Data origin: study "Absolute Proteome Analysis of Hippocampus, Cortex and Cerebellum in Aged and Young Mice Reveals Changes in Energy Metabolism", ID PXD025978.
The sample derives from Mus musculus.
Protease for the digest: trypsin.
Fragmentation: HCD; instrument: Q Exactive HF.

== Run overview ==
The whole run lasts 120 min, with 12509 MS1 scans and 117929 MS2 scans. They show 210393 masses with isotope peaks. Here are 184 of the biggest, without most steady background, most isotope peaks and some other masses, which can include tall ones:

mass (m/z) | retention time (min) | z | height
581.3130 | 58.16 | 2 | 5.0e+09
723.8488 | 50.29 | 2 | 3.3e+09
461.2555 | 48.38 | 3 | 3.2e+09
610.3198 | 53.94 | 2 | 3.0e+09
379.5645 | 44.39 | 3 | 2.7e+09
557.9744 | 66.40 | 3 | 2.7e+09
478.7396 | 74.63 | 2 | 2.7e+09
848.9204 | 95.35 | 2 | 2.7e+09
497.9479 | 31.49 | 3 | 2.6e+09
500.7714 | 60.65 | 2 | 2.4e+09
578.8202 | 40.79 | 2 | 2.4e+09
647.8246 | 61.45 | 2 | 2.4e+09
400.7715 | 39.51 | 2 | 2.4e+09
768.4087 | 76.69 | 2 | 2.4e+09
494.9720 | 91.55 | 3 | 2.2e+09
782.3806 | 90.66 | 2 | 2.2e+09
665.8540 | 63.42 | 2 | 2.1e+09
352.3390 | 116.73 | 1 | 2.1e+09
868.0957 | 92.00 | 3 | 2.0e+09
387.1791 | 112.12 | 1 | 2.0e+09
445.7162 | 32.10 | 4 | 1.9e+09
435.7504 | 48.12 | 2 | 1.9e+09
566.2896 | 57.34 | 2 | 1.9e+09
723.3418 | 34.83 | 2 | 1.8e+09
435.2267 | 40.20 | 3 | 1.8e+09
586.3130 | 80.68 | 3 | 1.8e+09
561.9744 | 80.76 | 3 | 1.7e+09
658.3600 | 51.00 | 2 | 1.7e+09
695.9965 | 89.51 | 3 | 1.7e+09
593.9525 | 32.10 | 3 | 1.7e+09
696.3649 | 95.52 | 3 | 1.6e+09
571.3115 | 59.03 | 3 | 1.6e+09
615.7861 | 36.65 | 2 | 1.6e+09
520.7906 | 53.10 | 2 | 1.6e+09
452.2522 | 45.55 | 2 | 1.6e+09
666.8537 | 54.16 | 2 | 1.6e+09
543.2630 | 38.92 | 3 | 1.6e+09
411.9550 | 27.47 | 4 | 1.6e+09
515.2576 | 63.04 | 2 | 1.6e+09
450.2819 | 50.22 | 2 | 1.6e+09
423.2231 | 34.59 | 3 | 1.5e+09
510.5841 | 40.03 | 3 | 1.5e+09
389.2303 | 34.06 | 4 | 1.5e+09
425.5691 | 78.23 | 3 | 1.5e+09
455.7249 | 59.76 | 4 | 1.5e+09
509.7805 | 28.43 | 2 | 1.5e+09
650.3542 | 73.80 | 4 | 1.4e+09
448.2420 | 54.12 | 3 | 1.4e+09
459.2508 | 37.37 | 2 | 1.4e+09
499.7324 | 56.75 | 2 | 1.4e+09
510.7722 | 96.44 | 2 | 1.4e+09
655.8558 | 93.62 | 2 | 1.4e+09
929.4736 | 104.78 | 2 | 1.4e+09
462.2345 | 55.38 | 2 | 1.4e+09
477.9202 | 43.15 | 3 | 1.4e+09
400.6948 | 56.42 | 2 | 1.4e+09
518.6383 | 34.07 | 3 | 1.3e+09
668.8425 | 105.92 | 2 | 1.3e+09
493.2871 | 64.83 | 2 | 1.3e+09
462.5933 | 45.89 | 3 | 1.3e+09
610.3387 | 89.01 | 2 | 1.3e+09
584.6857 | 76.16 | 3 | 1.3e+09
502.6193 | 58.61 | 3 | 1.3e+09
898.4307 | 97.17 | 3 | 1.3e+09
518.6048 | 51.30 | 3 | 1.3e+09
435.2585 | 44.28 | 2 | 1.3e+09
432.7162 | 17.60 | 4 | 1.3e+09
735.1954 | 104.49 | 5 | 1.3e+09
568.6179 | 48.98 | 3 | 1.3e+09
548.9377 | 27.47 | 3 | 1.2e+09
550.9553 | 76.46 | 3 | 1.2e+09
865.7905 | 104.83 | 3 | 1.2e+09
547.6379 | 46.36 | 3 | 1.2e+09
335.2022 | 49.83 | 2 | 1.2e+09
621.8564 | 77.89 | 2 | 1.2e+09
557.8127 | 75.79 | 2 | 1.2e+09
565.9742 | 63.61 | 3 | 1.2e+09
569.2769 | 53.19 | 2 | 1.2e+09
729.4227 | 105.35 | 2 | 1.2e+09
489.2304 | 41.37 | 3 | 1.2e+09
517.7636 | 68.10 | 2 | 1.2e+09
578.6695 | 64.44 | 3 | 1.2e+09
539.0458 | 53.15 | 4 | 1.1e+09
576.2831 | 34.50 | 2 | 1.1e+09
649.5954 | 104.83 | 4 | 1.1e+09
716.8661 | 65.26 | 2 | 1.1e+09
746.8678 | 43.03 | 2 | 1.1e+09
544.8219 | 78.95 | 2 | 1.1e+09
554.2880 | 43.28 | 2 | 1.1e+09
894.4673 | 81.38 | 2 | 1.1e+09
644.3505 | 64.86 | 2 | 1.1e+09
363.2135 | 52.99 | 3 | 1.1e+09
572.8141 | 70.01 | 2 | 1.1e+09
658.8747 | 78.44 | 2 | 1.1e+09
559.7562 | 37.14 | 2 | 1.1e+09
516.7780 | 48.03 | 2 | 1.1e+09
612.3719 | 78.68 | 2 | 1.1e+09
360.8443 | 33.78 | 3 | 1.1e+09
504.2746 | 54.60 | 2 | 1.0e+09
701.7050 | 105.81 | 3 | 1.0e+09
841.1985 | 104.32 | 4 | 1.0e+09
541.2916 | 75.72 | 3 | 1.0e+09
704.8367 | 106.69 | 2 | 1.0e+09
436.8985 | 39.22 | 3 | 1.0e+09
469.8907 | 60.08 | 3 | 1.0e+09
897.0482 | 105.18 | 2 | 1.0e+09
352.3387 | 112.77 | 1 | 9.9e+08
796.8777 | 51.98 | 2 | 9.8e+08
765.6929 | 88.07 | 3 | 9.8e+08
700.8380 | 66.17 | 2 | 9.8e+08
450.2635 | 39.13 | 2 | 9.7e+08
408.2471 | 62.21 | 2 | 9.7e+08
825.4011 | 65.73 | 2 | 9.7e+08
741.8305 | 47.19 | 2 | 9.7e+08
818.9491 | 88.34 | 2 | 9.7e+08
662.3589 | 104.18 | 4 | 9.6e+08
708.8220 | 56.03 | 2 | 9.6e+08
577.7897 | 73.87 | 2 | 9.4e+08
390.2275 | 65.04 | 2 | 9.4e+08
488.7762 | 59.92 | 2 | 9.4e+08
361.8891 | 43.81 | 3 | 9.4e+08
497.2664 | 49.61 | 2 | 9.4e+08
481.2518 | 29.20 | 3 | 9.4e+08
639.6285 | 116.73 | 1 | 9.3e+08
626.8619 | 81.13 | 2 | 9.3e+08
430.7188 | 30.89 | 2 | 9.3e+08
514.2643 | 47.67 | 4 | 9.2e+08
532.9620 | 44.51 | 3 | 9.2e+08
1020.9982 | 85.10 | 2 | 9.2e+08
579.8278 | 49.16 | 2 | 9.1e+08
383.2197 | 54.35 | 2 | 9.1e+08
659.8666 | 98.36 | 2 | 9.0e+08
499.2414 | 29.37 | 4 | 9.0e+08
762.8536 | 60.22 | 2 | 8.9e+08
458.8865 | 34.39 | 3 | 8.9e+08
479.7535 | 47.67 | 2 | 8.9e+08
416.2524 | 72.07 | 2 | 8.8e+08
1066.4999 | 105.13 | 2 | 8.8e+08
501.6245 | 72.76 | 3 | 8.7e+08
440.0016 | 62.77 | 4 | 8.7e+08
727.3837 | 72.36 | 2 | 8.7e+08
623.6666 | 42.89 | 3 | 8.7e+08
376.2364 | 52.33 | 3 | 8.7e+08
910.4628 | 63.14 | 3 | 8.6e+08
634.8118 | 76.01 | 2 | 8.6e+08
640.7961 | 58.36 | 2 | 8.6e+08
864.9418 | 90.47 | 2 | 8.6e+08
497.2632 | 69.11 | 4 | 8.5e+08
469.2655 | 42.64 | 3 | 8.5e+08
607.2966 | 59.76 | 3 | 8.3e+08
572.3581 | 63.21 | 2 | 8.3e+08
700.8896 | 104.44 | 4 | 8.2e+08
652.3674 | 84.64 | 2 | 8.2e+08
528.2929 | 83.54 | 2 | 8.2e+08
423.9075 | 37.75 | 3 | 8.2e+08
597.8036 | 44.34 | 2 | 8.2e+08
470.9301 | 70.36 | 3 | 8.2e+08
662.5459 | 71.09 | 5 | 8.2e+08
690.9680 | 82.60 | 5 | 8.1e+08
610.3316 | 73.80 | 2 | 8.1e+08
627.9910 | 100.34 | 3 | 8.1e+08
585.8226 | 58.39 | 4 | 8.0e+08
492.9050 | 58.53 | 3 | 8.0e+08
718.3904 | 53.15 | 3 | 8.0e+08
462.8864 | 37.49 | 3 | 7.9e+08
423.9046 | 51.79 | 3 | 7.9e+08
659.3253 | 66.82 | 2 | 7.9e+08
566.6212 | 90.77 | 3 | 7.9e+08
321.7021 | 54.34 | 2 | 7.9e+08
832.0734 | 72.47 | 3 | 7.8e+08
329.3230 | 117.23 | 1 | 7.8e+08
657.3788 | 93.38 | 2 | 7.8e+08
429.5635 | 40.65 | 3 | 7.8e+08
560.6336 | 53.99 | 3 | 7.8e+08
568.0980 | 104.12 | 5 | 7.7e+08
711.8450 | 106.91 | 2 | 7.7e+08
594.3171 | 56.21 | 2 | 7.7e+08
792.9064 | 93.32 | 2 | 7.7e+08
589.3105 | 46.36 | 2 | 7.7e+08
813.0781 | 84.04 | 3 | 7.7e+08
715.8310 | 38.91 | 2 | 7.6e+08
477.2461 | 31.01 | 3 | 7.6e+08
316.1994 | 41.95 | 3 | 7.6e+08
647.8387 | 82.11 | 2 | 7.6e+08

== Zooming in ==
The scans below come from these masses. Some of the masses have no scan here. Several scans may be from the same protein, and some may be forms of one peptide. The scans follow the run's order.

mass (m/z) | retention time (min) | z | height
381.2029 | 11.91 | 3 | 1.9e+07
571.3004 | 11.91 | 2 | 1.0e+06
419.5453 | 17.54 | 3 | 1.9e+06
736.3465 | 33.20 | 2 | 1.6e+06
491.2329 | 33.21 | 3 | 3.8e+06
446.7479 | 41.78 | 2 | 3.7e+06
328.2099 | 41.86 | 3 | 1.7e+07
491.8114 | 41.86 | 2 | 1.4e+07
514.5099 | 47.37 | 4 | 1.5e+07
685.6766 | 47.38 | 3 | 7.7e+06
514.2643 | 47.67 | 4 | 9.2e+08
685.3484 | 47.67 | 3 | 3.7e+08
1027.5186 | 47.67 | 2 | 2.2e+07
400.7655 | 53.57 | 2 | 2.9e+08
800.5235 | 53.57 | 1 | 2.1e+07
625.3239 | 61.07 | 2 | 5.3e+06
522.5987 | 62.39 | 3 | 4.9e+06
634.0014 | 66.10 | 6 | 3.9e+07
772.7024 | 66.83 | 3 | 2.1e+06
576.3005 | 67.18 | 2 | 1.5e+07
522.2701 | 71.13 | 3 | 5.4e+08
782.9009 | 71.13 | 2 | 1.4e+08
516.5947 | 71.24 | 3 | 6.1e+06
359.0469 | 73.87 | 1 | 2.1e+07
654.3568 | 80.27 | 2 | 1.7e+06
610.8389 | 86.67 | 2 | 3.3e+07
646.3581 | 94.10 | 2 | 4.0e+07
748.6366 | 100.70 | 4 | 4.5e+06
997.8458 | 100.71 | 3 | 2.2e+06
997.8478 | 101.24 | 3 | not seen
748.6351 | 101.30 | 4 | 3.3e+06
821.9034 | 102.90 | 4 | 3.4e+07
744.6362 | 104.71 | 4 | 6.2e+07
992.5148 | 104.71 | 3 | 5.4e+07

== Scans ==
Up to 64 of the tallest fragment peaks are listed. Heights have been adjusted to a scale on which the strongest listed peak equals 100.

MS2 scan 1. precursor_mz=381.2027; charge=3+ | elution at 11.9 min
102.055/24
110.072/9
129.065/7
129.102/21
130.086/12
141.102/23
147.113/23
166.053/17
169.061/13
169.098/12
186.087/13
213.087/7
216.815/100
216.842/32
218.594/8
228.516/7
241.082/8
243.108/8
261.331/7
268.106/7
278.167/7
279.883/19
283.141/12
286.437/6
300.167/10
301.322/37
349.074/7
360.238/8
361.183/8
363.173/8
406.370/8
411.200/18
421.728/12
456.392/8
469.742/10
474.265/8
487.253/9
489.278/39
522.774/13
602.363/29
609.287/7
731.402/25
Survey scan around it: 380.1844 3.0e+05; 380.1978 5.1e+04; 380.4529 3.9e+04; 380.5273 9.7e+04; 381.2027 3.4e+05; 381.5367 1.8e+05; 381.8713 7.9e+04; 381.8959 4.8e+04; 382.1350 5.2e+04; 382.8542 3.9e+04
Best match: PANQEIERGK (99%)
From: Aconitate hydratase, mitochondrial (Aco2, Q99KI0)
Peak labels: y4 at 489.278, y5 at 602.363, y6 at 731.402, imm(E) at 102.055, y1 at 147.113, a2 at 141.102, y1-18 at 129.102, b4 at 411.200, y9^2 at 522.774, y7-17^2 at 421.728, b3 at 283.141, b2 at 169.098, y1-17 at 130.086, b8^2 at 469.742, y8^2 at 487.253, y3 at 360.238

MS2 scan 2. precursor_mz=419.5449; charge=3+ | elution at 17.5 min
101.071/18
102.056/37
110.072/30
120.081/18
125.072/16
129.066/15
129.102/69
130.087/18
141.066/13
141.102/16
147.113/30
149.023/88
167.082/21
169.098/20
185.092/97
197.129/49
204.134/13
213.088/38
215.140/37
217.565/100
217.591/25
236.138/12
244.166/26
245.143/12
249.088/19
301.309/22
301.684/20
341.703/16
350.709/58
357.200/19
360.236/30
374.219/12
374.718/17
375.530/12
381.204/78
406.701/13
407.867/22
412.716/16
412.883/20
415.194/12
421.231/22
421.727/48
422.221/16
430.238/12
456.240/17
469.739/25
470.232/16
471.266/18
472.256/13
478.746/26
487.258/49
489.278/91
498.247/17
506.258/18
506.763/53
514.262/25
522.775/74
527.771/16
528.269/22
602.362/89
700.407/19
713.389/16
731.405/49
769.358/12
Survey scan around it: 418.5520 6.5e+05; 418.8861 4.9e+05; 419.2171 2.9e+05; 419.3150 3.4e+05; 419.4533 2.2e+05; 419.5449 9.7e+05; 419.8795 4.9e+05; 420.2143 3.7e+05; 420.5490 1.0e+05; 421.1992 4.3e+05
Compared with scan 1, the neutral mass is about 115.03 Da heavier. Recurring here: scan 1's y1, y3, y4, y5, y6, y8^2 and y9^2.
Best match: DPANQEIERGK (99%)
From: Aconitate hydratase, mitochondrial (Aco2, Q99KI0)
Peak labels: a2 at 185.092, y4 at 489.278, y5 at 602.362, y10^3 at 381.204, y9^2 at 522.775, y1-18 at 129.102, y6 at 731.405, y8^2 at 487.258, y7-17^2 at 421.727, b2 at 213.088, imm(E) at 102.056, y3 at 360.236, y1 at 147.113, y8-17^2 at 478.746, y9-17^2 at 514.262, y7-18^2 at 421.231, y5^2 at 301.684, internal-PA at 169.098, y6-18^2 at 357.200, imm(Q) at 101.071, y4-18 at 471.266, y1-17 at 130.087, internal-PA-28 at 141.102, y6-18 at 713.389, y2 at 204.134, y4-17 at 472.256, y4^2 at 245.143, y7^2 at 430.238, y4-18^2 at 236.138

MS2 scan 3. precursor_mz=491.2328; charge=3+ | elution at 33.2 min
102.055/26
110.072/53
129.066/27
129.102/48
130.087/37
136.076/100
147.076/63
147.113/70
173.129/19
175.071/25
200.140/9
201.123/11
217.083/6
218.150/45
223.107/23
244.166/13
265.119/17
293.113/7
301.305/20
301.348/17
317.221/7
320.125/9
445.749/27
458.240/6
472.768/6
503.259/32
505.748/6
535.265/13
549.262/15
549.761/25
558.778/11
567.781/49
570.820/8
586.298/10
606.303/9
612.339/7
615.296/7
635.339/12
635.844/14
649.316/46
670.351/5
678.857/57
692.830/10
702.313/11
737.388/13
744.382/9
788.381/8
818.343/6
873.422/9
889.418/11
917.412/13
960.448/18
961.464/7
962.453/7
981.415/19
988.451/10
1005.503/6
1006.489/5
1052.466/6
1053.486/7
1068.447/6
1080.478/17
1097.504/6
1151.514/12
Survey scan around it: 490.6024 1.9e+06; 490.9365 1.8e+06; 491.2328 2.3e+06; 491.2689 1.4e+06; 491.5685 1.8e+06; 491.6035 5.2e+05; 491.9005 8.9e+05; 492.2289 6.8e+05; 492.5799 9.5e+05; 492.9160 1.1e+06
Best match: SSYEDMGRSAAVAK (99%)
From: Aconitate hydratase, mitochondrial (Aco2, Q99KI0)
Peak labels: imm(Y) at 136.076, y1 at 147.113, a2 at 147.076, y11^2 at 567.781, y1-18 at 129.102, y12^2 at 649.316, y2 at 218.150, y1-17 at 130.087, y10^2 at 503.259, y9^2 at 445.749, imm(E) at 102.055, b2 at 175.071, internal-YE-28 at 265.119, y11-18^2 at 558.778, y2-17 at 201.123, y13^2 at 692.830, b3-18 at 320.125, y2-18 at 200.140, internal-YE at 293.113, y3 at 317.221, y10 at 1005.503

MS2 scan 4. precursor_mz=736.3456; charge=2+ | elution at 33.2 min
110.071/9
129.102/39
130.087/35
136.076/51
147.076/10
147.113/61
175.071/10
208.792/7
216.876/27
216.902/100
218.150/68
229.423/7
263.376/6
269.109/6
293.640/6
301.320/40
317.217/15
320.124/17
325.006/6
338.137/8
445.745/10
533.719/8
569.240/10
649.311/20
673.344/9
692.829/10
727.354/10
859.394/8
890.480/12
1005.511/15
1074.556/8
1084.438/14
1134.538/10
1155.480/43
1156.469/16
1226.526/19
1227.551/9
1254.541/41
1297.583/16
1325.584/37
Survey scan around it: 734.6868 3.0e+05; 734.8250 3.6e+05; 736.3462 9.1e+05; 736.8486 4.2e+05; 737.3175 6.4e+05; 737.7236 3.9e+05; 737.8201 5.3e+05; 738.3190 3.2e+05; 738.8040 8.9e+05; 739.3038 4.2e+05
Same neutral mass as scan 3, in a different charge state and at about the same time. Shared peaks include that scan's b2, y1, y2, y3, y9^2, y10, y12^2 and y13^2.
Best match: SSYEDMGRSAAVAK (99%)
From: Aconitate hydratase, mitochondrial (Aco2, Q99KI0)
Peak labels: y2 at 218.150, y1 at 147.113, imm(Y) at 136.076, b11 at 1155.480, b12 at 1254.541, y1-18 at 129.102, b13 at 1325.584, y1-17 at 130.087, y12^2 at 649.311, b3-18 at 320.124, a13 at 1297.583, y10 at 1005.511, y3 at 317.217, b10 at 1084.438, y9 at 890.480, a2 at 147.076, b2 at 175.071, y9^2 at 445.745, y11 at 1134.538, b11-18^2 at 569.240, y13^2 at 692.829, b3 at 338.137, b10-18^2 at 533.719

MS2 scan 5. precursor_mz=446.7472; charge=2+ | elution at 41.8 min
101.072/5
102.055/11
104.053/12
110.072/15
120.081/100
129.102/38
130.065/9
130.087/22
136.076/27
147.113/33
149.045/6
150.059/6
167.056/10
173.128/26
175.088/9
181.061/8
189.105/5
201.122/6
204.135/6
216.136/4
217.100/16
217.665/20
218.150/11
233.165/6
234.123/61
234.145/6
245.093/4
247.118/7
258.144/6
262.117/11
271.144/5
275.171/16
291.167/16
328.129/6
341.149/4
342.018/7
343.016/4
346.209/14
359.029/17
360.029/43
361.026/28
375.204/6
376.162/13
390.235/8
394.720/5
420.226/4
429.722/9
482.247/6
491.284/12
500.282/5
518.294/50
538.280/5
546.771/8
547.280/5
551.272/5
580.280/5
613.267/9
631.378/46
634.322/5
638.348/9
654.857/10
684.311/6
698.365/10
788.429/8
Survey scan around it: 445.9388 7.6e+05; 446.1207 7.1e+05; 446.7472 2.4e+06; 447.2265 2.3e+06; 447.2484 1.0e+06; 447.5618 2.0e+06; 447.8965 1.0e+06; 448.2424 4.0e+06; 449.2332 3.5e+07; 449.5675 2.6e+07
Best match: NFLATAGAK (99%)
From: Aconitate hydratase, mitochondrial (Aco2, Q99KI0)
Peak labels: imm(F) at 120.081, a2 at 234.123, y6 at 518.294, y7 at 631.378, y1-18 at 129.102, y1 at 147.113, y1-17 at 130.087, y3 at 275.171, y4 at 346.209, b2 at 262.117, y2 at 218.150, y2-17 at 201.122, y3-17 at 258.144, b3 at 375.204, y6-18 at 500.282, b2-17 at 245.093

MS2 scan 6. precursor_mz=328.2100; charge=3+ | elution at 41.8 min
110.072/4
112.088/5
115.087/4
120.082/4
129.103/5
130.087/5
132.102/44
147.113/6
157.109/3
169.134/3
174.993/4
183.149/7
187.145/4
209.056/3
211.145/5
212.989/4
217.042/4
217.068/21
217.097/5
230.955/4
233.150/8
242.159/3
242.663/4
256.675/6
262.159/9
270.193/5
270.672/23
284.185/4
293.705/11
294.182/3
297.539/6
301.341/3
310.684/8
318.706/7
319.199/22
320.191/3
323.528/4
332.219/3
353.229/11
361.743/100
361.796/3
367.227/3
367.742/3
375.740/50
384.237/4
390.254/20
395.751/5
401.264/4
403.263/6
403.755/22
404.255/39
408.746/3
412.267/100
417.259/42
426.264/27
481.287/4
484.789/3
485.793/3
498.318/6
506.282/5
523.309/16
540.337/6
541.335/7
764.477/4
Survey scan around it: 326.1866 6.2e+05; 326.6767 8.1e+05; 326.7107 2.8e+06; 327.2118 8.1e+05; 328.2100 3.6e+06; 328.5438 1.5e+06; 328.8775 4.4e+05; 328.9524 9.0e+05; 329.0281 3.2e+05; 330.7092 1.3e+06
Best match: RLNRPLTL (99%)
From: Aconitate hydratase, mitochondrial (Aco2, Q99KI0)
Peak labels: b6^2 at 375.740, y1 at 132.102, b7-18^2 at 417.259, b7^2 at 426.264, b4^2 at 270.672, b5^2 at 319.199, b4-17 at 523.309, b4-17^2 at 262.159, b5-17^2 at 310.684, y2 at 233.150, b4 at 540.337, imm(R-17) at 112.088, b2 at 270.193, b3 at 384.237, internal-LNRP at 481.287, b6-17^2 at 367.227

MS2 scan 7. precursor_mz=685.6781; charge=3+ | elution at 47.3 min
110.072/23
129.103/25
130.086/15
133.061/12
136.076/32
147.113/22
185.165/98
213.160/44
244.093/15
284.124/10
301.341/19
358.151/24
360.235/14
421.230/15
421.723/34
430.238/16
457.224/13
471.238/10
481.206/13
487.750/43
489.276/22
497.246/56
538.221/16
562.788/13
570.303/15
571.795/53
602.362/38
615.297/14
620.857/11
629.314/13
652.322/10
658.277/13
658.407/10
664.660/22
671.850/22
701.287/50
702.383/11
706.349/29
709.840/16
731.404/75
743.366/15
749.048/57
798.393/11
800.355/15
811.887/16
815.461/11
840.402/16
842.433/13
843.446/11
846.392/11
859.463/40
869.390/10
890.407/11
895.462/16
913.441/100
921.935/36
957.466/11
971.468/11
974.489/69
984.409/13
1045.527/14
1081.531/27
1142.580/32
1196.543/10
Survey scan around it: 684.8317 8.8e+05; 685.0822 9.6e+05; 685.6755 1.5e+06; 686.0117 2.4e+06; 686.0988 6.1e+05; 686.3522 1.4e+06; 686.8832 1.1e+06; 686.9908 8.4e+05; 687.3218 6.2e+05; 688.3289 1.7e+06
Relative to scan 2, this peptide measures about 798.40 Da heavier. Shared peaks include that scan's y1, y3, y4, y5, y6 and y7^2.
Best match: IVYGHLDDPAN[Deamidated]QEIERGK (99%)
From: Aconitate hydratase, mitochondrial (Aco2, Q99KI0)
Peak labels: b8 at 913.441, a2 at 185.165, y6 at 731.404, y8 at 974.489, y10^2 at 571.795, b2 at 213.160, y8^2 at 487.750, y7 at 859.463, y5 at 602.362, y16^2 at 921.935, y7-17^2 at 421.723, y10 at 1142.580, imm(Y) at 136.076, b10 at 1081.531, y1-18 at 129.103, internal-YGH at 358.151, imm(H) at 110.072, y4 at 489.276, y1 at 147.113, y7^2 at 430.238, y14^2 at 811.887, y15^2 at 840.402, y7-18^2 at 421.230, b5 at 570.303, y1-17 at 130.086, y13^2 at 743.366, internal-N[Deamidated]Q at 244.093, y9 at 1045.527, y3 at 360.235, internal-HLDD at 481.206, y7-17 at 842.433, b8^2 at 457.224, y10-18^2 at 562.788, y8-17 at 957.466, y17^2 at 971.468, internal-YGHL at 471.238, internal-DPA at 284.124

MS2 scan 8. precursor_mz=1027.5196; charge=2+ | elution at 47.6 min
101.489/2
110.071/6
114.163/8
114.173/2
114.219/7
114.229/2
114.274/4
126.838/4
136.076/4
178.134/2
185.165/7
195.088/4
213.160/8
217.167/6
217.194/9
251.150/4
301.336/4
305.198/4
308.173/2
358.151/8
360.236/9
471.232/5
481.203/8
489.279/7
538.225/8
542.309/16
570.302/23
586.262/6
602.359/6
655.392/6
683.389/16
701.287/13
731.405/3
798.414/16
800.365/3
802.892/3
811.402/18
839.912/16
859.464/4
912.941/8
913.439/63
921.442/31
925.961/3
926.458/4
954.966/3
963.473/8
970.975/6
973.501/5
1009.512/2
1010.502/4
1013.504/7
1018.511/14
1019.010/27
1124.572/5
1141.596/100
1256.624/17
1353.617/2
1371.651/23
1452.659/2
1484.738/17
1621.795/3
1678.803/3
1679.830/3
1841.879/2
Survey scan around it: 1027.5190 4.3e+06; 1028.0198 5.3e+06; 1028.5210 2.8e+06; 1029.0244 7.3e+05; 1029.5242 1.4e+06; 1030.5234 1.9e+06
Compared with scan 7, the neutral mass is about 0.99 Da lighter. Recurring here: scan 7's b2, b5, b8, y3, y4, y5, y6 and y7. Shifted by that mass, divided by the ion's charge: scan 7's y8 to 973.501, y10 to 1141.596, y14^2 to 811.402, y15^2 to 839.912, y16^2 to 921.442.
Best match: IVYGHLDDPANQEIERGK (99%)
From: Aconitate hydratase, mitochondrial (Aco2, Q99KI0)
Peak labels: y10 at 1141.596, b8 at 913.439, y16^2 at 921.442, precursor-17^2 at 1019.010, b5 at 570.302, y12 at 1371.651, y14^2 at 811.402, y13 at 1484.738, y11 at 1256.624, b6 at 683.389, b7 at 798.414, a5 at 542.309, y15^2 at 839.912, precursor-18^2 at 1018.511, y3 at 360.236, b2 at 213.160, internal-YGH at 358.151, internal-HLDD at 481.203, a2 at 185.165, y4 at 489.279, a6 at 655.392, imm(H) at 110.071, y5 at 602.359, y17^2 at 970.975, y8 at 973.501, y10-17 at 1124.572, internal-YGHL at 471.232, b16^2 13C at 926.458, internal-GH at 195.088, b9 at 1010.502, y7 at 859.464, imm(Y) at 136.076, internal-HL at 251.150, y14 at 1621.795, y14-17^2 at 802.892, b16^2 at 925.961, y15 at 1678.803, y6 at 731.405, y16 at 1841.879, internal-GHL at 308.173

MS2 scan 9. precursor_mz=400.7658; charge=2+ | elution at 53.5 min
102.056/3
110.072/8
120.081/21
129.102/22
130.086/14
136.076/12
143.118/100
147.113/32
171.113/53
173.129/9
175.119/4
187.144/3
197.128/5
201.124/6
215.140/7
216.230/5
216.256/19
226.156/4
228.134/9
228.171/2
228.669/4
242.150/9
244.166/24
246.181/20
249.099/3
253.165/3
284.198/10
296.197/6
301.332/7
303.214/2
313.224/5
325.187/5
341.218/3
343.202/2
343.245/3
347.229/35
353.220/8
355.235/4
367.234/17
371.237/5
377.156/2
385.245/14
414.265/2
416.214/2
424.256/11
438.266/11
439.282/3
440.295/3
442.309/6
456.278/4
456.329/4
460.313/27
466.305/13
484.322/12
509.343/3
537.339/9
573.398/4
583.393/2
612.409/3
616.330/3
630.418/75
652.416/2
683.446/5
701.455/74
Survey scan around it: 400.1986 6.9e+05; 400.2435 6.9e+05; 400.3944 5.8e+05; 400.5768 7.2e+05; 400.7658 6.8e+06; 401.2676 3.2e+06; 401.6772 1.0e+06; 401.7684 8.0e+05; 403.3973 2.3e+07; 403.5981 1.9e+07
Best match: VAGILTVK (98%)
From: Aconitate hydratase, mitochondrial (Aco2, Q99KI0)
Peak labels: a2 at 143.118, y6 at 630.418, y7 at 701.455, b2 at 171.113, y3 at 347.229, y1 at 147.113, y4 at 460.313, y1-18 at 129.102, y2 at 246.181, internal-GILT at 385.245, y1-17 at 130.086, internal-GIL at 284.198, b3 at 228.134, internal-TV-28 at 173.129, internal-AGI at 242.150, b6-18 at 537.339, internal-LT at 215.140, internal-TV at 201.124, a4 at 313.224, internal-LT-18 at 197.128, y7-18 at 683.446, y5 at 573.398, internal-AGIL at 355.235, b4 at 341.218, y6-18 at 612.409, internal-LT-28 at 187.144, y2-18 at 228.171
Likely also present: LRTIVSIGDPK/3 at m/z 400.24, with y2 at 244.166, y4 at 416.214, b4 at 484.322, b5 at 583.393, y6 at 616.330

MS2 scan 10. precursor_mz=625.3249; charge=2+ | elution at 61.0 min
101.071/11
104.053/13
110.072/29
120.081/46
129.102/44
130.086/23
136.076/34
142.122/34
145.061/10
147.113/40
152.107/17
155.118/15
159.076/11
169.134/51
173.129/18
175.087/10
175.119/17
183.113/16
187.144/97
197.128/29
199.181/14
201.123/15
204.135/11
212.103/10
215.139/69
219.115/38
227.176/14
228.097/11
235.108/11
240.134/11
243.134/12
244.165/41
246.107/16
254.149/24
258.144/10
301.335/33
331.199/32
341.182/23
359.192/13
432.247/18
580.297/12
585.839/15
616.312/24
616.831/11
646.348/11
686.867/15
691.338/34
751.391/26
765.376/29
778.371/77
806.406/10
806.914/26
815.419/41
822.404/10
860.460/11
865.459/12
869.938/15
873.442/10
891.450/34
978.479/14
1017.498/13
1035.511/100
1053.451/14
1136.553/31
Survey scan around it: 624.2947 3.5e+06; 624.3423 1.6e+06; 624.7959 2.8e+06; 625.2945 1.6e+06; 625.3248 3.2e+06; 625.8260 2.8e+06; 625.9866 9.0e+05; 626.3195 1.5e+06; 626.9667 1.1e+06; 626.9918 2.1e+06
Best match: LTGSLSGW[Oxidation]TSPK (75%)
From: Aconitate hydratase, mitochondrial (Aco2, Q99KI0), if the peptide is right
Peak labels: y10 at 1035.511, a2 at 187.144, y7 at 778.371, b2 at 215.139, y1-18 at 129.102, y2 at 244.165, y1 at 147.113, y8 at 891.450, y6 at 691.338, y3 at 331.199, y11 at 1136.553, b2-18 at 197.128, precursor-18^2 at 616.312, b3-18 at 254.149, b4-18 at 341.182, y1-17 at 130.086, y4 at 432.247, internal-SL-28 at 173.129, internal-TGS at 246.107, internal-SL-18 at 183.113, internal-SL at 201.123, y9 at 978.479, b4 at 359.192, y10-18 at 1017.498, internal-GSL-18 at 240.134, internal-TGS-18 at 228.097, internal-TG at 159.076, y8-18 at 873.442, internal-GS at 145.061, internal-GSL at 258.144

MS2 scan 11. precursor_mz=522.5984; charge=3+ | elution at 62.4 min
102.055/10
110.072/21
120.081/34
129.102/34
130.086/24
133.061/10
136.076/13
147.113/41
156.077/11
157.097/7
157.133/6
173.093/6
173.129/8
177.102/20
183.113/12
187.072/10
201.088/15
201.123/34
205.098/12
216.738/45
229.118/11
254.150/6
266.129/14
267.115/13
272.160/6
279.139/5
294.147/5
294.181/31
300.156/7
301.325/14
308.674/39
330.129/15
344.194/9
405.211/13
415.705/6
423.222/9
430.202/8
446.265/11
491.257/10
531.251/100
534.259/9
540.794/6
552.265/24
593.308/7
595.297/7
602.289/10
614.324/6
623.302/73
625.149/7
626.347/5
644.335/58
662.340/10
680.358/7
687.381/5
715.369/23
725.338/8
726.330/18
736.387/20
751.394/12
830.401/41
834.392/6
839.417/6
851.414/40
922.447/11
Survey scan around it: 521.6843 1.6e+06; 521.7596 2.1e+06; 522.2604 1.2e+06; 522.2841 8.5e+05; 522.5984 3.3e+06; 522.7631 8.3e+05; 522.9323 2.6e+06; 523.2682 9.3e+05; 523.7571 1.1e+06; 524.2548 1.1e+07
Best match: TGRTDIAN[Deamidated]LAEEFK (99%)
From: Aconitate hydratase, mitochondrial (Aco2, Q99KI0)
Peak labels: b5 at 531.251, y5 at 623.302, b6 at 644.335, b8 at 830.401, y1 at 147.113, y7 at 851.414, y1-18 at 129.102, imm(F) at 120.081, internal-DI-28 at 201.123, y2 at 294.181, y4 at 552.265, y1-17 at 130.086, b7 at 715.369, y6 at 736.387, internal-AEE at 330.129, internal-AE at 201.088, b5^2 at 266.129, y3-18 at 405.211, y8 at 922.447, internal-DI at 229.118, internal-AN[Deamidated] at 187.072, imm(E) at 102.055, y3 at 423.222, y4-18 at 534.259, internal-GRTD at 430.202, internal-DIA at 300.156, internal-AE-28 at 173.093, y7-17 at 834.392, b8^2 at 415.705, a7 at 687.381

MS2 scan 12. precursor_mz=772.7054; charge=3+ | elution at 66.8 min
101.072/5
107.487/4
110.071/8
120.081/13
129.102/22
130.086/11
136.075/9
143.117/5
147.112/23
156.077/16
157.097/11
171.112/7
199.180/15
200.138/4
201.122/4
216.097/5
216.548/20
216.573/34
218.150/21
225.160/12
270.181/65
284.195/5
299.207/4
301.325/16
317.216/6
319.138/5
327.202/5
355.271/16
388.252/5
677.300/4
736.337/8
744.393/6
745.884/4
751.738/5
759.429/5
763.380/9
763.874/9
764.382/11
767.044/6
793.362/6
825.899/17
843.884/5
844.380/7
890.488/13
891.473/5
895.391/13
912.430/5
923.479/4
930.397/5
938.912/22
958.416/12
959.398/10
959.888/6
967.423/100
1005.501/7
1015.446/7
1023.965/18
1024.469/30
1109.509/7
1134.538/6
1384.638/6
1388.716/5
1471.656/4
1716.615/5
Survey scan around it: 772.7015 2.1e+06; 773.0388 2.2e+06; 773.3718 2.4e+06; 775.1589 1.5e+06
Compared with scan 4, the neutral mass is about 844.42 Da heavier. Recurring here: that scan's y1, y2, y3, y9, y10 and y11.
Best match: VGLIGSCTNSSYEDMGRSAAVAK (99%)
From: Aconitate hydratase, mitochondrial (Aco2, Q99KI0)
Peak labels: y19^2 at 967.423, b3 at 270.181, y20^2 13C at 1024.469, y1 at 147.112, y18^2 at 938.912, a2 at 129.102, y2 at 218.150, y20^2 at 1023.965, y9 at 890.488, y17^2 at 895.391, y19-18^2 at 958.416, y1-17 at 130.086, b2 at 157.097, imm(Y) at 136.075, y14^2 at 736.337, internal-GL at 171.112, y20-17^2 at 1015.446, y16^2 13C at 844.380, y10 at 1005.501, y15^2 at 793.362, y3 at 317.216, y11 at 1134.538, y13 at 1384.638, internal-GLI at 284.195, y8 at 759.429, y16^2 at 843.884, y4 at 388.252, internal-TN at 216.097, y18-17^2 at 930.397, internal-GL-28 at 143.117, y14 at 1471.656, y3-18 at 299.207, y2-17 at 201.122, y2-18 at 200.138

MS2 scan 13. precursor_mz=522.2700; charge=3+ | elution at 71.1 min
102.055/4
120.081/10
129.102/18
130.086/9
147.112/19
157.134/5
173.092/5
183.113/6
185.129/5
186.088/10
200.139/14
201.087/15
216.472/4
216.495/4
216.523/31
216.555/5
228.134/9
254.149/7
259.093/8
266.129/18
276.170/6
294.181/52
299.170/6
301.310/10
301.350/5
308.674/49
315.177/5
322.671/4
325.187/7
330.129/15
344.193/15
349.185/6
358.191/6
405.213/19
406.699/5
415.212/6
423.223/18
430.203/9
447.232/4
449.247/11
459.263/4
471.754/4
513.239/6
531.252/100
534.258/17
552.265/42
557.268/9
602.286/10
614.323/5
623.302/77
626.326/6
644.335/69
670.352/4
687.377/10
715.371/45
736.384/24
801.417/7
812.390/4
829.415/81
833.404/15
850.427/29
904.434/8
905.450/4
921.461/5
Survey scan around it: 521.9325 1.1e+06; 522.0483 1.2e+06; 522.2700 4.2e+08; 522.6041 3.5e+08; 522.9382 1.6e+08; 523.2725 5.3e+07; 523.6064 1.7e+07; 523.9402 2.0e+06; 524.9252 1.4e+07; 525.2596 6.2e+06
Compared with scan 11, this peptide measures about 0.99 Da lighter. Shared peaks include scan 11's b6, b7, y1, y2, y3, y4, y5 and y6. Shifted by that mass, divided by the ion's charge: that scan's b8 to 829.415, b8^2 to 415.212, y7 to 850.427, y8 to 921.461.
Best match: TGRTDIANLAEEFK (99%)
From: Aconitate hydratase, mitochondrial (Aco2, Q99KI0)
Peak labels: b5 at 531.252, b8 at 829.415, y5 at 623.302, b6 at 644.335, y2 at 294.181, b7 at 715.371, y4 at 552.265, y7 at 850.427, y6 at 736.384, y1 at 147.112, y3-18 at 405.213, y1-18 at 129.102, b5^2 at 266.129, y3 at 423.223, y4-18 at 534.258, internal-AEE at 330.129, internal-AE at 201.087, y7-17 at 833.404, internal-NL-28 at 200.139, internal-AN at 186.088, a7 at 687.377, imm(F) at 120.081, y1-17 at 130.086, internal-NL at 228.134, internal-GRTD at 430.203, internal-EE at 259.093, y8-17 at 904.434, a8 at 801.417, internal-IAN at 299.170, b7^2 at 358.191, b8^2 at 415.212, b6-18 at 626.326, y2-18 at 276.170, b5-18 at 513.239, b7-18^2 at 349.185, b8-17^2 at 406.699, y8 at 921.461, internal-AE-28 at 173.092, internal-IA-28 at 157.134, internal-IA at 185.129, b3 at 315.177, b8-17 at 812.390, b9^2 at 471.754, imm(E) at 102.055, b6^2 at 322.671

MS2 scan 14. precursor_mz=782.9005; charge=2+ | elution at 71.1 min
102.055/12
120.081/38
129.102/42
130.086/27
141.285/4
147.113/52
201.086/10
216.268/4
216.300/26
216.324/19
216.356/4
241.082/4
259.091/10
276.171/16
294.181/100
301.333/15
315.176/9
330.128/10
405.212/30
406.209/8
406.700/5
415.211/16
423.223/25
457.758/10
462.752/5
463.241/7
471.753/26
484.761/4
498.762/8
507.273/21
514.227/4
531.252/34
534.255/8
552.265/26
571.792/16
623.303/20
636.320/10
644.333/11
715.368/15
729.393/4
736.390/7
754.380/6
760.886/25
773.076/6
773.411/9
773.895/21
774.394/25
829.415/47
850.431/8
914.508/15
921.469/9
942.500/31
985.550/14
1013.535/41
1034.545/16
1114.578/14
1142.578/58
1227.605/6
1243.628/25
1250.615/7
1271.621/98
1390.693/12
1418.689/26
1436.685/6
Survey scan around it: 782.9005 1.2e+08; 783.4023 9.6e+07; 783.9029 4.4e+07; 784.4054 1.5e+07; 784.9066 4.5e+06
Same neutral mass as scan 13, in a different charge state and at about the same time. Shared peaks include that scan's y1, y2, y3, y4, y5, y6, y7 and y8.
Best match: TGRTDIANLAEEFK (99%)
From: Aconitate hydratase, mitochondrial (Aco2, Q99KI0)
Peak labels: y2 at 294.181, b12 at 1271.621, b11 at 1142.578, y1 at 147.113, b8 at 829.415, y1-18 at 129.102, b10 at 1013.535, imm(F) at 120.081, b5 at 531.252, b9 at 942.500, y3-18 at 405.212, y1-17 at 130.086, b9^2 at 471.753, y4 at 552.265, b13 at 1418.689, a12 at 1243.628, precursor-17^2 at 774.394, y3 at 423.223, b10^2 at 507.273, precursor-18^2 at 773.895, y5 at 623.303, b11^2 at 571.792, b8^2 at 415.211, y2-18 at 276.171, y9 at 1034.545, b7 at 715.368, a9 at 914.508, a11 at 1114.578, a13 at 1390.693, imm(E) at 102.055, b6 at 644.333, b12^2 at 636.320, internal-EE at 259.091, internal-AEE at 330.128, internal-AE at 201.086, b3 at 315.176, y8 at 921.469, y4-18 at 534.255, b10-17^2 at 498.762, y7 at 850.431, b8-18^2 at 406.209, y6 at 736.390, y11 at 1250.615, b9-17^2 at 463.241, b8-17^2 at 406.700, b9-18^2 at 462.752, b5-17 at 514.227, internal-EE-18 at 241.082

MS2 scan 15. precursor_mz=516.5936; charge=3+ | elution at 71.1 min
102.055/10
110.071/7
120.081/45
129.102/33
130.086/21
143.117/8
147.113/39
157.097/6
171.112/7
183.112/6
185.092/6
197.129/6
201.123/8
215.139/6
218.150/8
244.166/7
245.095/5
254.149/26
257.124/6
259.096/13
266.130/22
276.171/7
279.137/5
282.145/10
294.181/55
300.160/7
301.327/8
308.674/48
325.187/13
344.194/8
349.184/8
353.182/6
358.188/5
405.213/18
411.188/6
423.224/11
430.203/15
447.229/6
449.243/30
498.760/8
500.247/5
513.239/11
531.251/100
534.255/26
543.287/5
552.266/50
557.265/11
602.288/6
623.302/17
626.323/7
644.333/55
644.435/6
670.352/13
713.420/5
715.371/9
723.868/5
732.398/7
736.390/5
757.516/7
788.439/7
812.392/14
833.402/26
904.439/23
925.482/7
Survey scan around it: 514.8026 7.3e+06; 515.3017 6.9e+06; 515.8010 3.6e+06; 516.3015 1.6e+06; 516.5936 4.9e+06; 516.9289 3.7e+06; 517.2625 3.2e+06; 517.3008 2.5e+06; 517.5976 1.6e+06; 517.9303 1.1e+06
Against scan 14, the neutral mass is about 17.03 Da lighter. The peaks in common include that scan's b6, b7, y1, y2, y3, y4, y5 and y6. Shifted by that mass, divided by the ion's charge: that scan's b8 to 812.392, b9 to 925.482, b10^2 to 498.760, y7 to 833.402, y8 to 904.439.
Best match: TGRTDIAN[Ammonia-loss]LAEEFK (90%)
From: Aconitate hydratase, mitochondrial (Aco2, Q99KI0)
Peak labels: b5 at 531.251, y2 at 294.181, b6 at 644.333, y4 at 552.266, imm(F) at 120.081, y1 at 147.113, y1-18 at 129.102, y4-18 at 534.255, y7 at 833.402, y8 at 904.439, b5^2 at 266.130, y1-17 at 130.086, y3-18 at 405.213, y5 at 623.302, internal-GRTD at 430.203, b8 at 812.392, b5-18 at 513.239, y3 at 423.224, internal-IAN[Ammonia-loss] at 282.145, imm(E) at 102.055, b7 at 715.371, b7-18^2 at 349.184, b10^2 at 498.760, y2-18 at 276.171, b9 at 925.482, b6-18 at 626.323, internal-AN[Ammonia-loss]LA at 353.182, b5-18^2 at 257.124, internal-N[Ammonia-loss]LAE at 411.188, b7^2 at 358.188, y6 at 736.390, y13^2 at 723.868

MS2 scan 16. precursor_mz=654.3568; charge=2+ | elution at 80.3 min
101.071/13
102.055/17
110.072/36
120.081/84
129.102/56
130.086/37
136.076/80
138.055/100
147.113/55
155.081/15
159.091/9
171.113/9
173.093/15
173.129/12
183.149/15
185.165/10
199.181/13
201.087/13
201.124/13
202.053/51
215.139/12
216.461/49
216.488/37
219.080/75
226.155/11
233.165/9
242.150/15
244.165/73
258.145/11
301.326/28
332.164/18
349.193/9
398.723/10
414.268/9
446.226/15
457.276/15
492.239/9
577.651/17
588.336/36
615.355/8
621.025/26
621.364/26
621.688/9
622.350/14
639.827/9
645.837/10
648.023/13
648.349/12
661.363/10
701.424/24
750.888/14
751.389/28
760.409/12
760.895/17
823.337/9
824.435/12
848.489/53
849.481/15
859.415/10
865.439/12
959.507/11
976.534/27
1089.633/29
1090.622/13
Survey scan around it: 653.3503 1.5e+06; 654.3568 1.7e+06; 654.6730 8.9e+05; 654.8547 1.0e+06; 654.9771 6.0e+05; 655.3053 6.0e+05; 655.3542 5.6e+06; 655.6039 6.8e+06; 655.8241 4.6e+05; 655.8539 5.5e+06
Best match: AM[Oxidation]LQFISSGLPK (99%)
From: Aconitate hydratase, mitochondrial (Aco2, Q99KI0)
Peak labels: imm(F) at 120.081, b2 at 219.080, y2 at 244.165, y1-18 at 129.102, y1 at 147.113, y8 at 848.489, y1-17 at 130.086, y6 at 588.336, y10 at 1089.633, y9 at 976.534, y7 at 701.424, b3 at 332.164, b2-64 at 155.081, imm(Q) at 101.071, y9-17 at 959.507, y2-18 at 226.155, internal-SGL at 258.145, precursor-17^2 at 645.837, y4 at 414.268

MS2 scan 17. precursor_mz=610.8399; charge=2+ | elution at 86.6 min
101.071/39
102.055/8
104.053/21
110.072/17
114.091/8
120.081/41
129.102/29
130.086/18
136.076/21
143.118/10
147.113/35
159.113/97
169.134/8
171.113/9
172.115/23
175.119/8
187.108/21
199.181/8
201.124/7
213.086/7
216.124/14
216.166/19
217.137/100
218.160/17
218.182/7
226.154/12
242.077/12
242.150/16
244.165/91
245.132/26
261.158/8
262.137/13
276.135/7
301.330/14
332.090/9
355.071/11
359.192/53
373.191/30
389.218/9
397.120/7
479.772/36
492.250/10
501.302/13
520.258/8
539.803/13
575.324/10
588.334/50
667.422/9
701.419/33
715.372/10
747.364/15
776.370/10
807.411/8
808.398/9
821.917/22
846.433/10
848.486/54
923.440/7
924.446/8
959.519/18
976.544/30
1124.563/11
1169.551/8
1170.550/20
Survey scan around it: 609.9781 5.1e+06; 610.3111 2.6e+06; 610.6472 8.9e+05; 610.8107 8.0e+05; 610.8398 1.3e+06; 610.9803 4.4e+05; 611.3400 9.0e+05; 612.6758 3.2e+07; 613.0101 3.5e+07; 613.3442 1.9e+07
Compared with scan 16, this peptide measures about 87.03 Da lighter. Shared peaks include scan 16's y1, y2, y6, y7, y8 and y9. Shifted by that mass: that scan's b3 to 245.132 (b2 here).
Best match: MLQFISSGLPK (99%)
From: Aconitate hydratase, mitochondrial (Aco2, Q99KI0)
Peak labels: a2 at 217.137, y2 at 244.165, y8 at 848.486, y6 at 588.334, imm(F) at 120.081, imm(Q) at 101.071, y9-18^2 at 479.772, y1 at 147.113, y7 at 701.419, y9 at 976.544, b3 at 373.191, y1-18 at 129.102, b2 at 245.132, imm(M) at 104.053, y1-17 at 130.086, y5-18^2 at 242.150, y5 at 501.302, y2-18 at 226.154, internal-GL-28 at 143.118, internal-GL at 171.113, internal-LQF at 389.218, b7 at 807.411, internal-FI at 261.158, b4 at 520.258, internal-IS at 201.124, internal-QF at 276.135

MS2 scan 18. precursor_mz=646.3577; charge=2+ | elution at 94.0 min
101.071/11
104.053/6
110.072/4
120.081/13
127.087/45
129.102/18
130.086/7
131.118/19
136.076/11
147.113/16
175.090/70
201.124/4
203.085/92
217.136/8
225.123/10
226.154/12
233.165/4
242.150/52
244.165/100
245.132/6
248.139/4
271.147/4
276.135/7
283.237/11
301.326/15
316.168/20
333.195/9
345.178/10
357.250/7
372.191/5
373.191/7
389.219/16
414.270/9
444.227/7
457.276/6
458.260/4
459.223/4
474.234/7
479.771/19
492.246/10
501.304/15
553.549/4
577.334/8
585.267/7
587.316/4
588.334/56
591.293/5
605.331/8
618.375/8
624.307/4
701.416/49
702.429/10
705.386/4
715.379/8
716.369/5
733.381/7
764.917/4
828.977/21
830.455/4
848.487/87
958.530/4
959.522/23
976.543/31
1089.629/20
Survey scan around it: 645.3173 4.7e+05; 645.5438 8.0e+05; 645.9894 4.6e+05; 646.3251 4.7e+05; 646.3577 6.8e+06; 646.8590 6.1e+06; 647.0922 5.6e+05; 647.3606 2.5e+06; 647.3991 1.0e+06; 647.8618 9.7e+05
Relative to scan 16, this peptide measures about 16.00 Da lighter. Shared peaks include scan 16's y1, y2, y4, y6, y7, y8, y9 and y10. Shifted by that mass: scan 16's b2 to 203.085, b3 to 316.168.
Best match: AMLQFISSGLPK (99%)
From: Aconitate hydratase, mitochondrial (Aco2, Q99KI0)
Peak labels: y2 at 244.165, b2 at 203.085, y8 at 848.487, a2 at 175.090, y6 at 588.334, internal-LQ at 242.150, y7 at 701.416, y9 at 976.543, y9-17 at 959.522, y10 at 1089.629, b3 at 316.168, y9-18^2 at 479.771, y1-18 at 129.102, y1 at 147.113, internal-LQF at 389.219, y5 at 501.304, imm(F) at 120.081, y2-18 at 226.154, imm(Q) at 101.071, internal-ISSG at 345.178, y4 at 414.270, internal-ML-28 at 217.136, y3 at 357.250, internal-QF at 276.135, y1-17 at 130.086, internal-MLQ at 373.191, b4 at 444.227, imm(M) at 104.053, internal-ML at 245.132, b5 at 591.293, internal-IS at 201.124, y9-18 at 958.530, internal-QF-28 at 248.139

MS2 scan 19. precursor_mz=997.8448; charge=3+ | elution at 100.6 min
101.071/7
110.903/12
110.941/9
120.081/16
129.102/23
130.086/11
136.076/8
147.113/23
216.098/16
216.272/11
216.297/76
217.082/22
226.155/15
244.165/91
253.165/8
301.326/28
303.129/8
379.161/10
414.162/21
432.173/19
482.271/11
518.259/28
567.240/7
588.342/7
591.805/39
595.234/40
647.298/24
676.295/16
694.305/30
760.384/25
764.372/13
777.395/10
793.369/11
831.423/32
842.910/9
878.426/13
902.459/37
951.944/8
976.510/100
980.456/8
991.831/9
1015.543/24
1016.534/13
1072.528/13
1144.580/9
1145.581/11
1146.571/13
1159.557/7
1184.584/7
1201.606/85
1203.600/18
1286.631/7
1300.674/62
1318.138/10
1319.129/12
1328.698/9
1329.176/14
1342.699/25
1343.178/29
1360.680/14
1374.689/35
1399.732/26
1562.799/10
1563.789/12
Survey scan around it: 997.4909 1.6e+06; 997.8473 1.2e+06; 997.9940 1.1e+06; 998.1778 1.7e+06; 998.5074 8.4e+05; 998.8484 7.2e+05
Against scan 16, this peptide measures about 1683.81 Da heavier. The peaks in common include scan 16's y1, y2 and y6.
Best match: LRPDRVAMQDATAQMAM[Oxidation]LQFISSGLPK (90%)
From: Aconitate hydratase, mitochondrial (Aco2, Q99KI0)
Peak labels: precursor-64^3 at 976.510, y2 at 244.165, b10^2 at 591.805, b25^2 at 1374.689, y1-18 at 129.102, y1 at 147.113, imm(F) at 120.081, y2-18 at 226.155, b16^2 at 878.426, b19^2 at 1072.528, b4 at 482.271, y1-17 at 130.086, b24^2 at 1318.138, b14^2 at 777.395, precursor-18^3 at 991.831, b15^2 at 842.910, b17^2 at 951.944, b2-17 at 253.165, imm(Q) at 101.071, y6 at 588.342
Likely also present: DTSQYVVGELAALENEQK/2 at m/z 997.49, with b2 at 217.082, b4 at 432.173, y4 at 518.259, b5 at 595.234, y5 at 647.298, b6 at 694.305, y6 at 760.384, b7 at 793.369, y7 at 831.423, y8 at 902.459, y9 at 1015.543, y10 at 1144.580, y11 at 1201.606, y12 at 1300.674, y13 at 1399.732, y14 at 1562.799

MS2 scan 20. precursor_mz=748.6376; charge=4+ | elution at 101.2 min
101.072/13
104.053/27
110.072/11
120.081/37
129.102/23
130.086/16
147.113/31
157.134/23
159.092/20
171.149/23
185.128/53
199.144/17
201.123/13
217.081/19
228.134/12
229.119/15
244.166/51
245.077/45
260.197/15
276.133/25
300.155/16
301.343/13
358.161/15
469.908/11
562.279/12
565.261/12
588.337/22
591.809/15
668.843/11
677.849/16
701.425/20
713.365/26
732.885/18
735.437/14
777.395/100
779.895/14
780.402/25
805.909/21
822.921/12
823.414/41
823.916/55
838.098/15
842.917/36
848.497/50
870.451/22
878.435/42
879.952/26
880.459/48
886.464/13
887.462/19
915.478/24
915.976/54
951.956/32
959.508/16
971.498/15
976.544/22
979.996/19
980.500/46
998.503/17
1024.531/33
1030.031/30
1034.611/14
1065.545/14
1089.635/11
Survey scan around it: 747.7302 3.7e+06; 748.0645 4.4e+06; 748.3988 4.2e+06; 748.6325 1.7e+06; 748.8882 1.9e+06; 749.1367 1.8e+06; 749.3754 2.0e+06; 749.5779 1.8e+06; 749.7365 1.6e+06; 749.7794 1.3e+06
Same neutral mass as scan 19, in a different charge state. The peaks in common include that scan's b10^2, b14^2, b15^2, b16^2, b17^2, y1, y2 and y6.
Best match: LRPDRVAMQDATAQMAM[Oxidation]LQFISSGLPK (99%)
From: Aconitate hydratase, mitochondrial (Aco2, Q99KI0)
Peak labels: b14^2 at 777.395, y2 at 244.166, y8 at 848.497, b16^2 at 878.435, imm(F) at 120.081, b15^2 at 842.917, b17^2 at 951.956, y1 at 147.113, imm(M) at 104.053, b13^2 at 713.365, y1-18 at 129.102, y9 at 976.544, y6 at 588.337, y7 at 701.425, y9-17 at 959.508, y1-17 at 130.086, b12^2 at 677.849, b10^2 at 591.809, imm(Q) at 101.072, b15^3 at 562.279, y10 at 1089.635, b12-18^2 at 668.843

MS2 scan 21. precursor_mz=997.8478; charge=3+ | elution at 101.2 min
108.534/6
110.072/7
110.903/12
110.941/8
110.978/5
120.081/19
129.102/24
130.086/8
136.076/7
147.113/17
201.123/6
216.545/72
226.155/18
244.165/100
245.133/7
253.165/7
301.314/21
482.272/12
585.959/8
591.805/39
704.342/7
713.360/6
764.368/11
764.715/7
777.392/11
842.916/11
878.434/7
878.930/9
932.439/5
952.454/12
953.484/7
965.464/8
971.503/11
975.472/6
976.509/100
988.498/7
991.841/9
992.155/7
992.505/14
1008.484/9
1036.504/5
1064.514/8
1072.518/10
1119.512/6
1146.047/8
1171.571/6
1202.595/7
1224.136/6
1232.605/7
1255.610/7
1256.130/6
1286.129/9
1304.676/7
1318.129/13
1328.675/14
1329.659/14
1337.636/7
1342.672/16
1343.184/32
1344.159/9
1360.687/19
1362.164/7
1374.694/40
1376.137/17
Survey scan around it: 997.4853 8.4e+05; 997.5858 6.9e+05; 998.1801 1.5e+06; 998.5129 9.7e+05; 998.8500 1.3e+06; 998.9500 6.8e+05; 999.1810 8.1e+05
The same neutral mass as scan 20, in a different charge state and at about the same time. Shared peaks include that scan's b10^2, b13^2, b14^2, b15^2, b16^2, y1 and y2.
Best match: LRPDRVAMQDATAQMAM[Oxidation]LQFISSGLPK (99%)
From: Aconitate hydratase, mitochondrial (Aco2, Q99KI0)
Peak labels: y2 at 244.165, precursor-64^3 at 976.509, b25^2 at 1374.694, b10^2 at 591.805, y1-18 at 129.102, imm(F) at 120.081, y2-18 at 226.155, y1 at 147.113, b24^2 at 1318.129, b4 at 482.272, b15^2 at 842.916, b14^2 at 777.392, b19^2 at 1072.518, b16^2 13C at 878.930, precursor-18^3 at 991.841, b18^2 at 1008.484, b20^2 at 1146.047, y1-17 at 130.086, precursor-17^3 at 992.155, b16^2 at 878.434, b2-17 at 253.165, y23^2 at 1255.610, b21^2 at 1202.595, b13^2 at 713.360, y21-17^2 at 1119.512

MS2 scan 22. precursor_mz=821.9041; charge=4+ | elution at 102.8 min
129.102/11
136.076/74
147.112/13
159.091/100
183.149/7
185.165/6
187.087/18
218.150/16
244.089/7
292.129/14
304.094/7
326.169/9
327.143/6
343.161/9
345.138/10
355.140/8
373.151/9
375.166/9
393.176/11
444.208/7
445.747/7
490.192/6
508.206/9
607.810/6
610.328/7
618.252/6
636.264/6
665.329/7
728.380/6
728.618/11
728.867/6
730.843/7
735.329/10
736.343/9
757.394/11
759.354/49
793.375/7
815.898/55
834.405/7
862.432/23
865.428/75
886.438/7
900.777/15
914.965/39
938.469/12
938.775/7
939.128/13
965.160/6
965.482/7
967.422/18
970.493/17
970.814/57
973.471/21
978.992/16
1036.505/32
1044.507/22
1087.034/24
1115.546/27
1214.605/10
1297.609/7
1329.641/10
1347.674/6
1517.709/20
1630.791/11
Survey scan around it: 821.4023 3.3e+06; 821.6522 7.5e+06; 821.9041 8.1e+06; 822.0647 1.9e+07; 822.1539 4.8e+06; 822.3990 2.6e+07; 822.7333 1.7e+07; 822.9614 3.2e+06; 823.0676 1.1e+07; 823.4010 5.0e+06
Best match: EGWPLDIRVGLIGSCTNSSYEDMGRSAAVAK as its M+2 isotope (90%)
From: Aconitate hydratase, mitochondrial (Aco2, Q99KI0)
Peak labels: imm(W) at 159.091, imm(Y) at 136.076, y28^3 at 970.814, y25^3 at 862.432, y19^2 at 967.422, y2 at 218.150, y26^3 at 900.777, y1 at 147.112, y27^3 at 938.469, y1-18 at 129.102, y14^2 at 736.343, b3 at 373.151, internal-PLD at 326.169, b3-18 at 355.140, b11-17^2 at 610.328, internal-DMG at 304.094, y9^2 at 445.747, y12 at 1297.609, y15^2 at 793.375

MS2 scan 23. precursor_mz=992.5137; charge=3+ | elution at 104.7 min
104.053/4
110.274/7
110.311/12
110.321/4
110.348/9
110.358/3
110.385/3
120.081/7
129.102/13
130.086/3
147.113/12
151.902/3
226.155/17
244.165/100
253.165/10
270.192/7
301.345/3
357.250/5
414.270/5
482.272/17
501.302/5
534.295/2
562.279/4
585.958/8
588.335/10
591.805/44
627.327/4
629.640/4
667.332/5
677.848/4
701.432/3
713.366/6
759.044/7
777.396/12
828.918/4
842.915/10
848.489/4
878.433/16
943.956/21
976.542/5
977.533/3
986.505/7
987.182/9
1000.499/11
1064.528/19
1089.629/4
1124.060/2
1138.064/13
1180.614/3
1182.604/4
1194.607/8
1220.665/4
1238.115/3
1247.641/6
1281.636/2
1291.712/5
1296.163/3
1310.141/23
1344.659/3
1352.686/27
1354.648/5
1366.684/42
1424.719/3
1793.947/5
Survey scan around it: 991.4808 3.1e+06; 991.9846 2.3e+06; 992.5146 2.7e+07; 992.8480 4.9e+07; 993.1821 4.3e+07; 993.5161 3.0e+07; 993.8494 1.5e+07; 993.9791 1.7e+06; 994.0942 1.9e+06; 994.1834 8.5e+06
Compared with scan 19, the neutral mass is about 15.99 Da lighter. Recurring here: scan 19's b4, b10^2, b14^2, b15^2, b16^2, y1, y2 and y6. Shifted by that mass, divided by the ion's charge: scan 19's b17^2 to 943.956, b19^2 to 1064.528, b24^2 to 1310.141, b25^2 to 1366.684.
Best match: LRPDRVAMQDATAQMAMLQFISSGLPK (99%)
From: Aconitate hydratase, mitochondrial (Aco2, Q99KI0)
Peak labels: y2 at 244.165, b10^2 at 591.805, b25^2 at 1366.684, b24^2 at 1310.141, b17^2 at 943.956, b19^2 at 1064.528, y2-18 at 226.155, b4 at 482.272, b16^2 at 878.433, y1-18 at 129.102, b20^2 at 1138.064, y1 at 147.113, b14^2 at 777.396, b18^2 at 1000.499, b15^2 at 842.915, y6 at 588.335, b2-17 at 253.165, b21^2 at 1194.607, imm(F) at 120.081, precursor-18^3 at 986.505, b2 at 270.192, b13^2 at 713.366, y23^2 at 1247.641, y9 at 976.542, y17 at 1793.947, y5 at 501.302, y12 at 1291.712, y4 at 414.270, y3 at 357.250, b10 at 1182.604, y8 at 848.489, y11 at 1220.665, imm(M) at 104.053, y10 at 1089.629, b12^2 at 677.848, b11^2 at 627.327, y1-17 at 130.086, b22^2 at 1238.115, y25-18^2 at 1344.659, b9^2 at 534.295, b23^2 at 1281.636

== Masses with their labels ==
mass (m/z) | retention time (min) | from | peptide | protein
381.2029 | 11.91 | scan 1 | PANQEIERGK | Aco2
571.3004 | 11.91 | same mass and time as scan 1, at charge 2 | PANQEIERGK | Aco2
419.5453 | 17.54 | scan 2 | DPANQEIERGK | Aco2
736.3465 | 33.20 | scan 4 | SSYEDMGRSAAVAK | Aco2
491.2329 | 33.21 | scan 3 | SSYEDMGRSAAVAK | Aco2
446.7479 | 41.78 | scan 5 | NFLATAGAK | Aco2
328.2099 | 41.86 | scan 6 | RLNRPLTL | Aco2
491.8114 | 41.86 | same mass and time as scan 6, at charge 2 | RLNRPLTL | Aco2
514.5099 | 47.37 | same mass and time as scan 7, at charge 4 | IVYGHLDDPAN[Deamidated]QEIERGK | Aco2
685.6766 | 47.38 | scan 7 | IVYGHLDDPAN[Deamidated]QEIERGK | Aco2
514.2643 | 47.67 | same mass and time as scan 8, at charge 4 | IVYGHLDDPANQEIERGK | Aco2
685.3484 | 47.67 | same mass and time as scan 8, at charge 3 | IVYGHLDDPANQEIERGK | Aco2
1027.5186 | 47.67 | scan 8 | IVYGHLDDPANQEIERGK | Aco2
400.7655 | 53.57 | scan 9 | VAGILTVK | Aco2
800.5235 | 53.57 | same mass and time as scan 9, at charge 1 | VAGILTVK | Aco2
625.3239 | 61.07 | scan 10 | LTGSLSGW[Oxidation]TSPK (uncertain) | Aco2, if the peptide is right
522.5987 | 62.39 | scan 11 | TGRTDIAN[Deamidated]LAEEFK | Aco2
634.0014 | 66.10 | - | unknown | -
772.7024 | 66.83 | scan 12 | VGLIGSCTNSSYEDMGRSAAVAK | Aco2
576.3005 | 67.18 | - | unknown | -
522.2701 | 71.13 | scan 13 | TGRTDIANLAEEFK | Aco2
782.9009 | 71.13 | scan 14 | TGRTDIANLAEEFK | Aco2
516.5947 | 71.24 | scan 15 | TGRTDIAN[Ammonia-loss]LAEEFK | Aco2
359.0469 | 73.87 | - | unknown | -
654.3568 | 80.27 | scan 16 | AM[Oxidation]LQFISSGLPK | Aco2
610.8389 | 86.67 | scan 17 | MLQFISSGLPK | Aco2
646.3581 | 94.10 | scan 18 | AMLQFISSGLPK | Aco2
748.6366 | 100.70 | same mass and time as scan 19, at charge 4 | LRPDRVAMQDATAQMAM[Oxidation]LQFISSGLPK | Aco2
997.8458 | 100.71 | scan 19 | LRPDRVAMQDATAQMAM[Oxidation]LQFISSGLPK | Aco2
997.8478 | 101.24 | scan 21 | LRPDRVAMQDATAQMAM[Oxidation]LQFISSGLPK | Aco2
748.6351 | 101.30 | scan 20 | LRPDRVAMQDATAQMAM[Oxidation]LQFISSGLPK | Aco2
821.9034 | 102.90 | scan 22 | EGWPLDIRVGLIGSCTNSSYEDMGRSAAVAK as its M+2 isotope | Aco2
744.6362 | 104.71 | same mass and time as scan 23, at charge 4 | LRPDRVAMQDATAQMAMLQFISSGLPK | Aco2
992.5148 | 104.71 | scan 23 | LRPDRVAMQDATAQMAMLQFISSGLPK | Aco2

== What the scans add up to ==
- Scans 1, 2, 3, 4, 5, 6, 7, 8, 9, 11, 12, 13, 14, 15, 16, 17, 18, 19, 20, 21, 22 and 23: 13 peptides of Aconitate hydratase, mitochondrial (Aco2, Q99KI0). These scans cover residues 58-65, 69-86, 91-117, 152-160, 251-258, 310-323 and 371-401 of its 780 residues. Scan 10 may belong here too.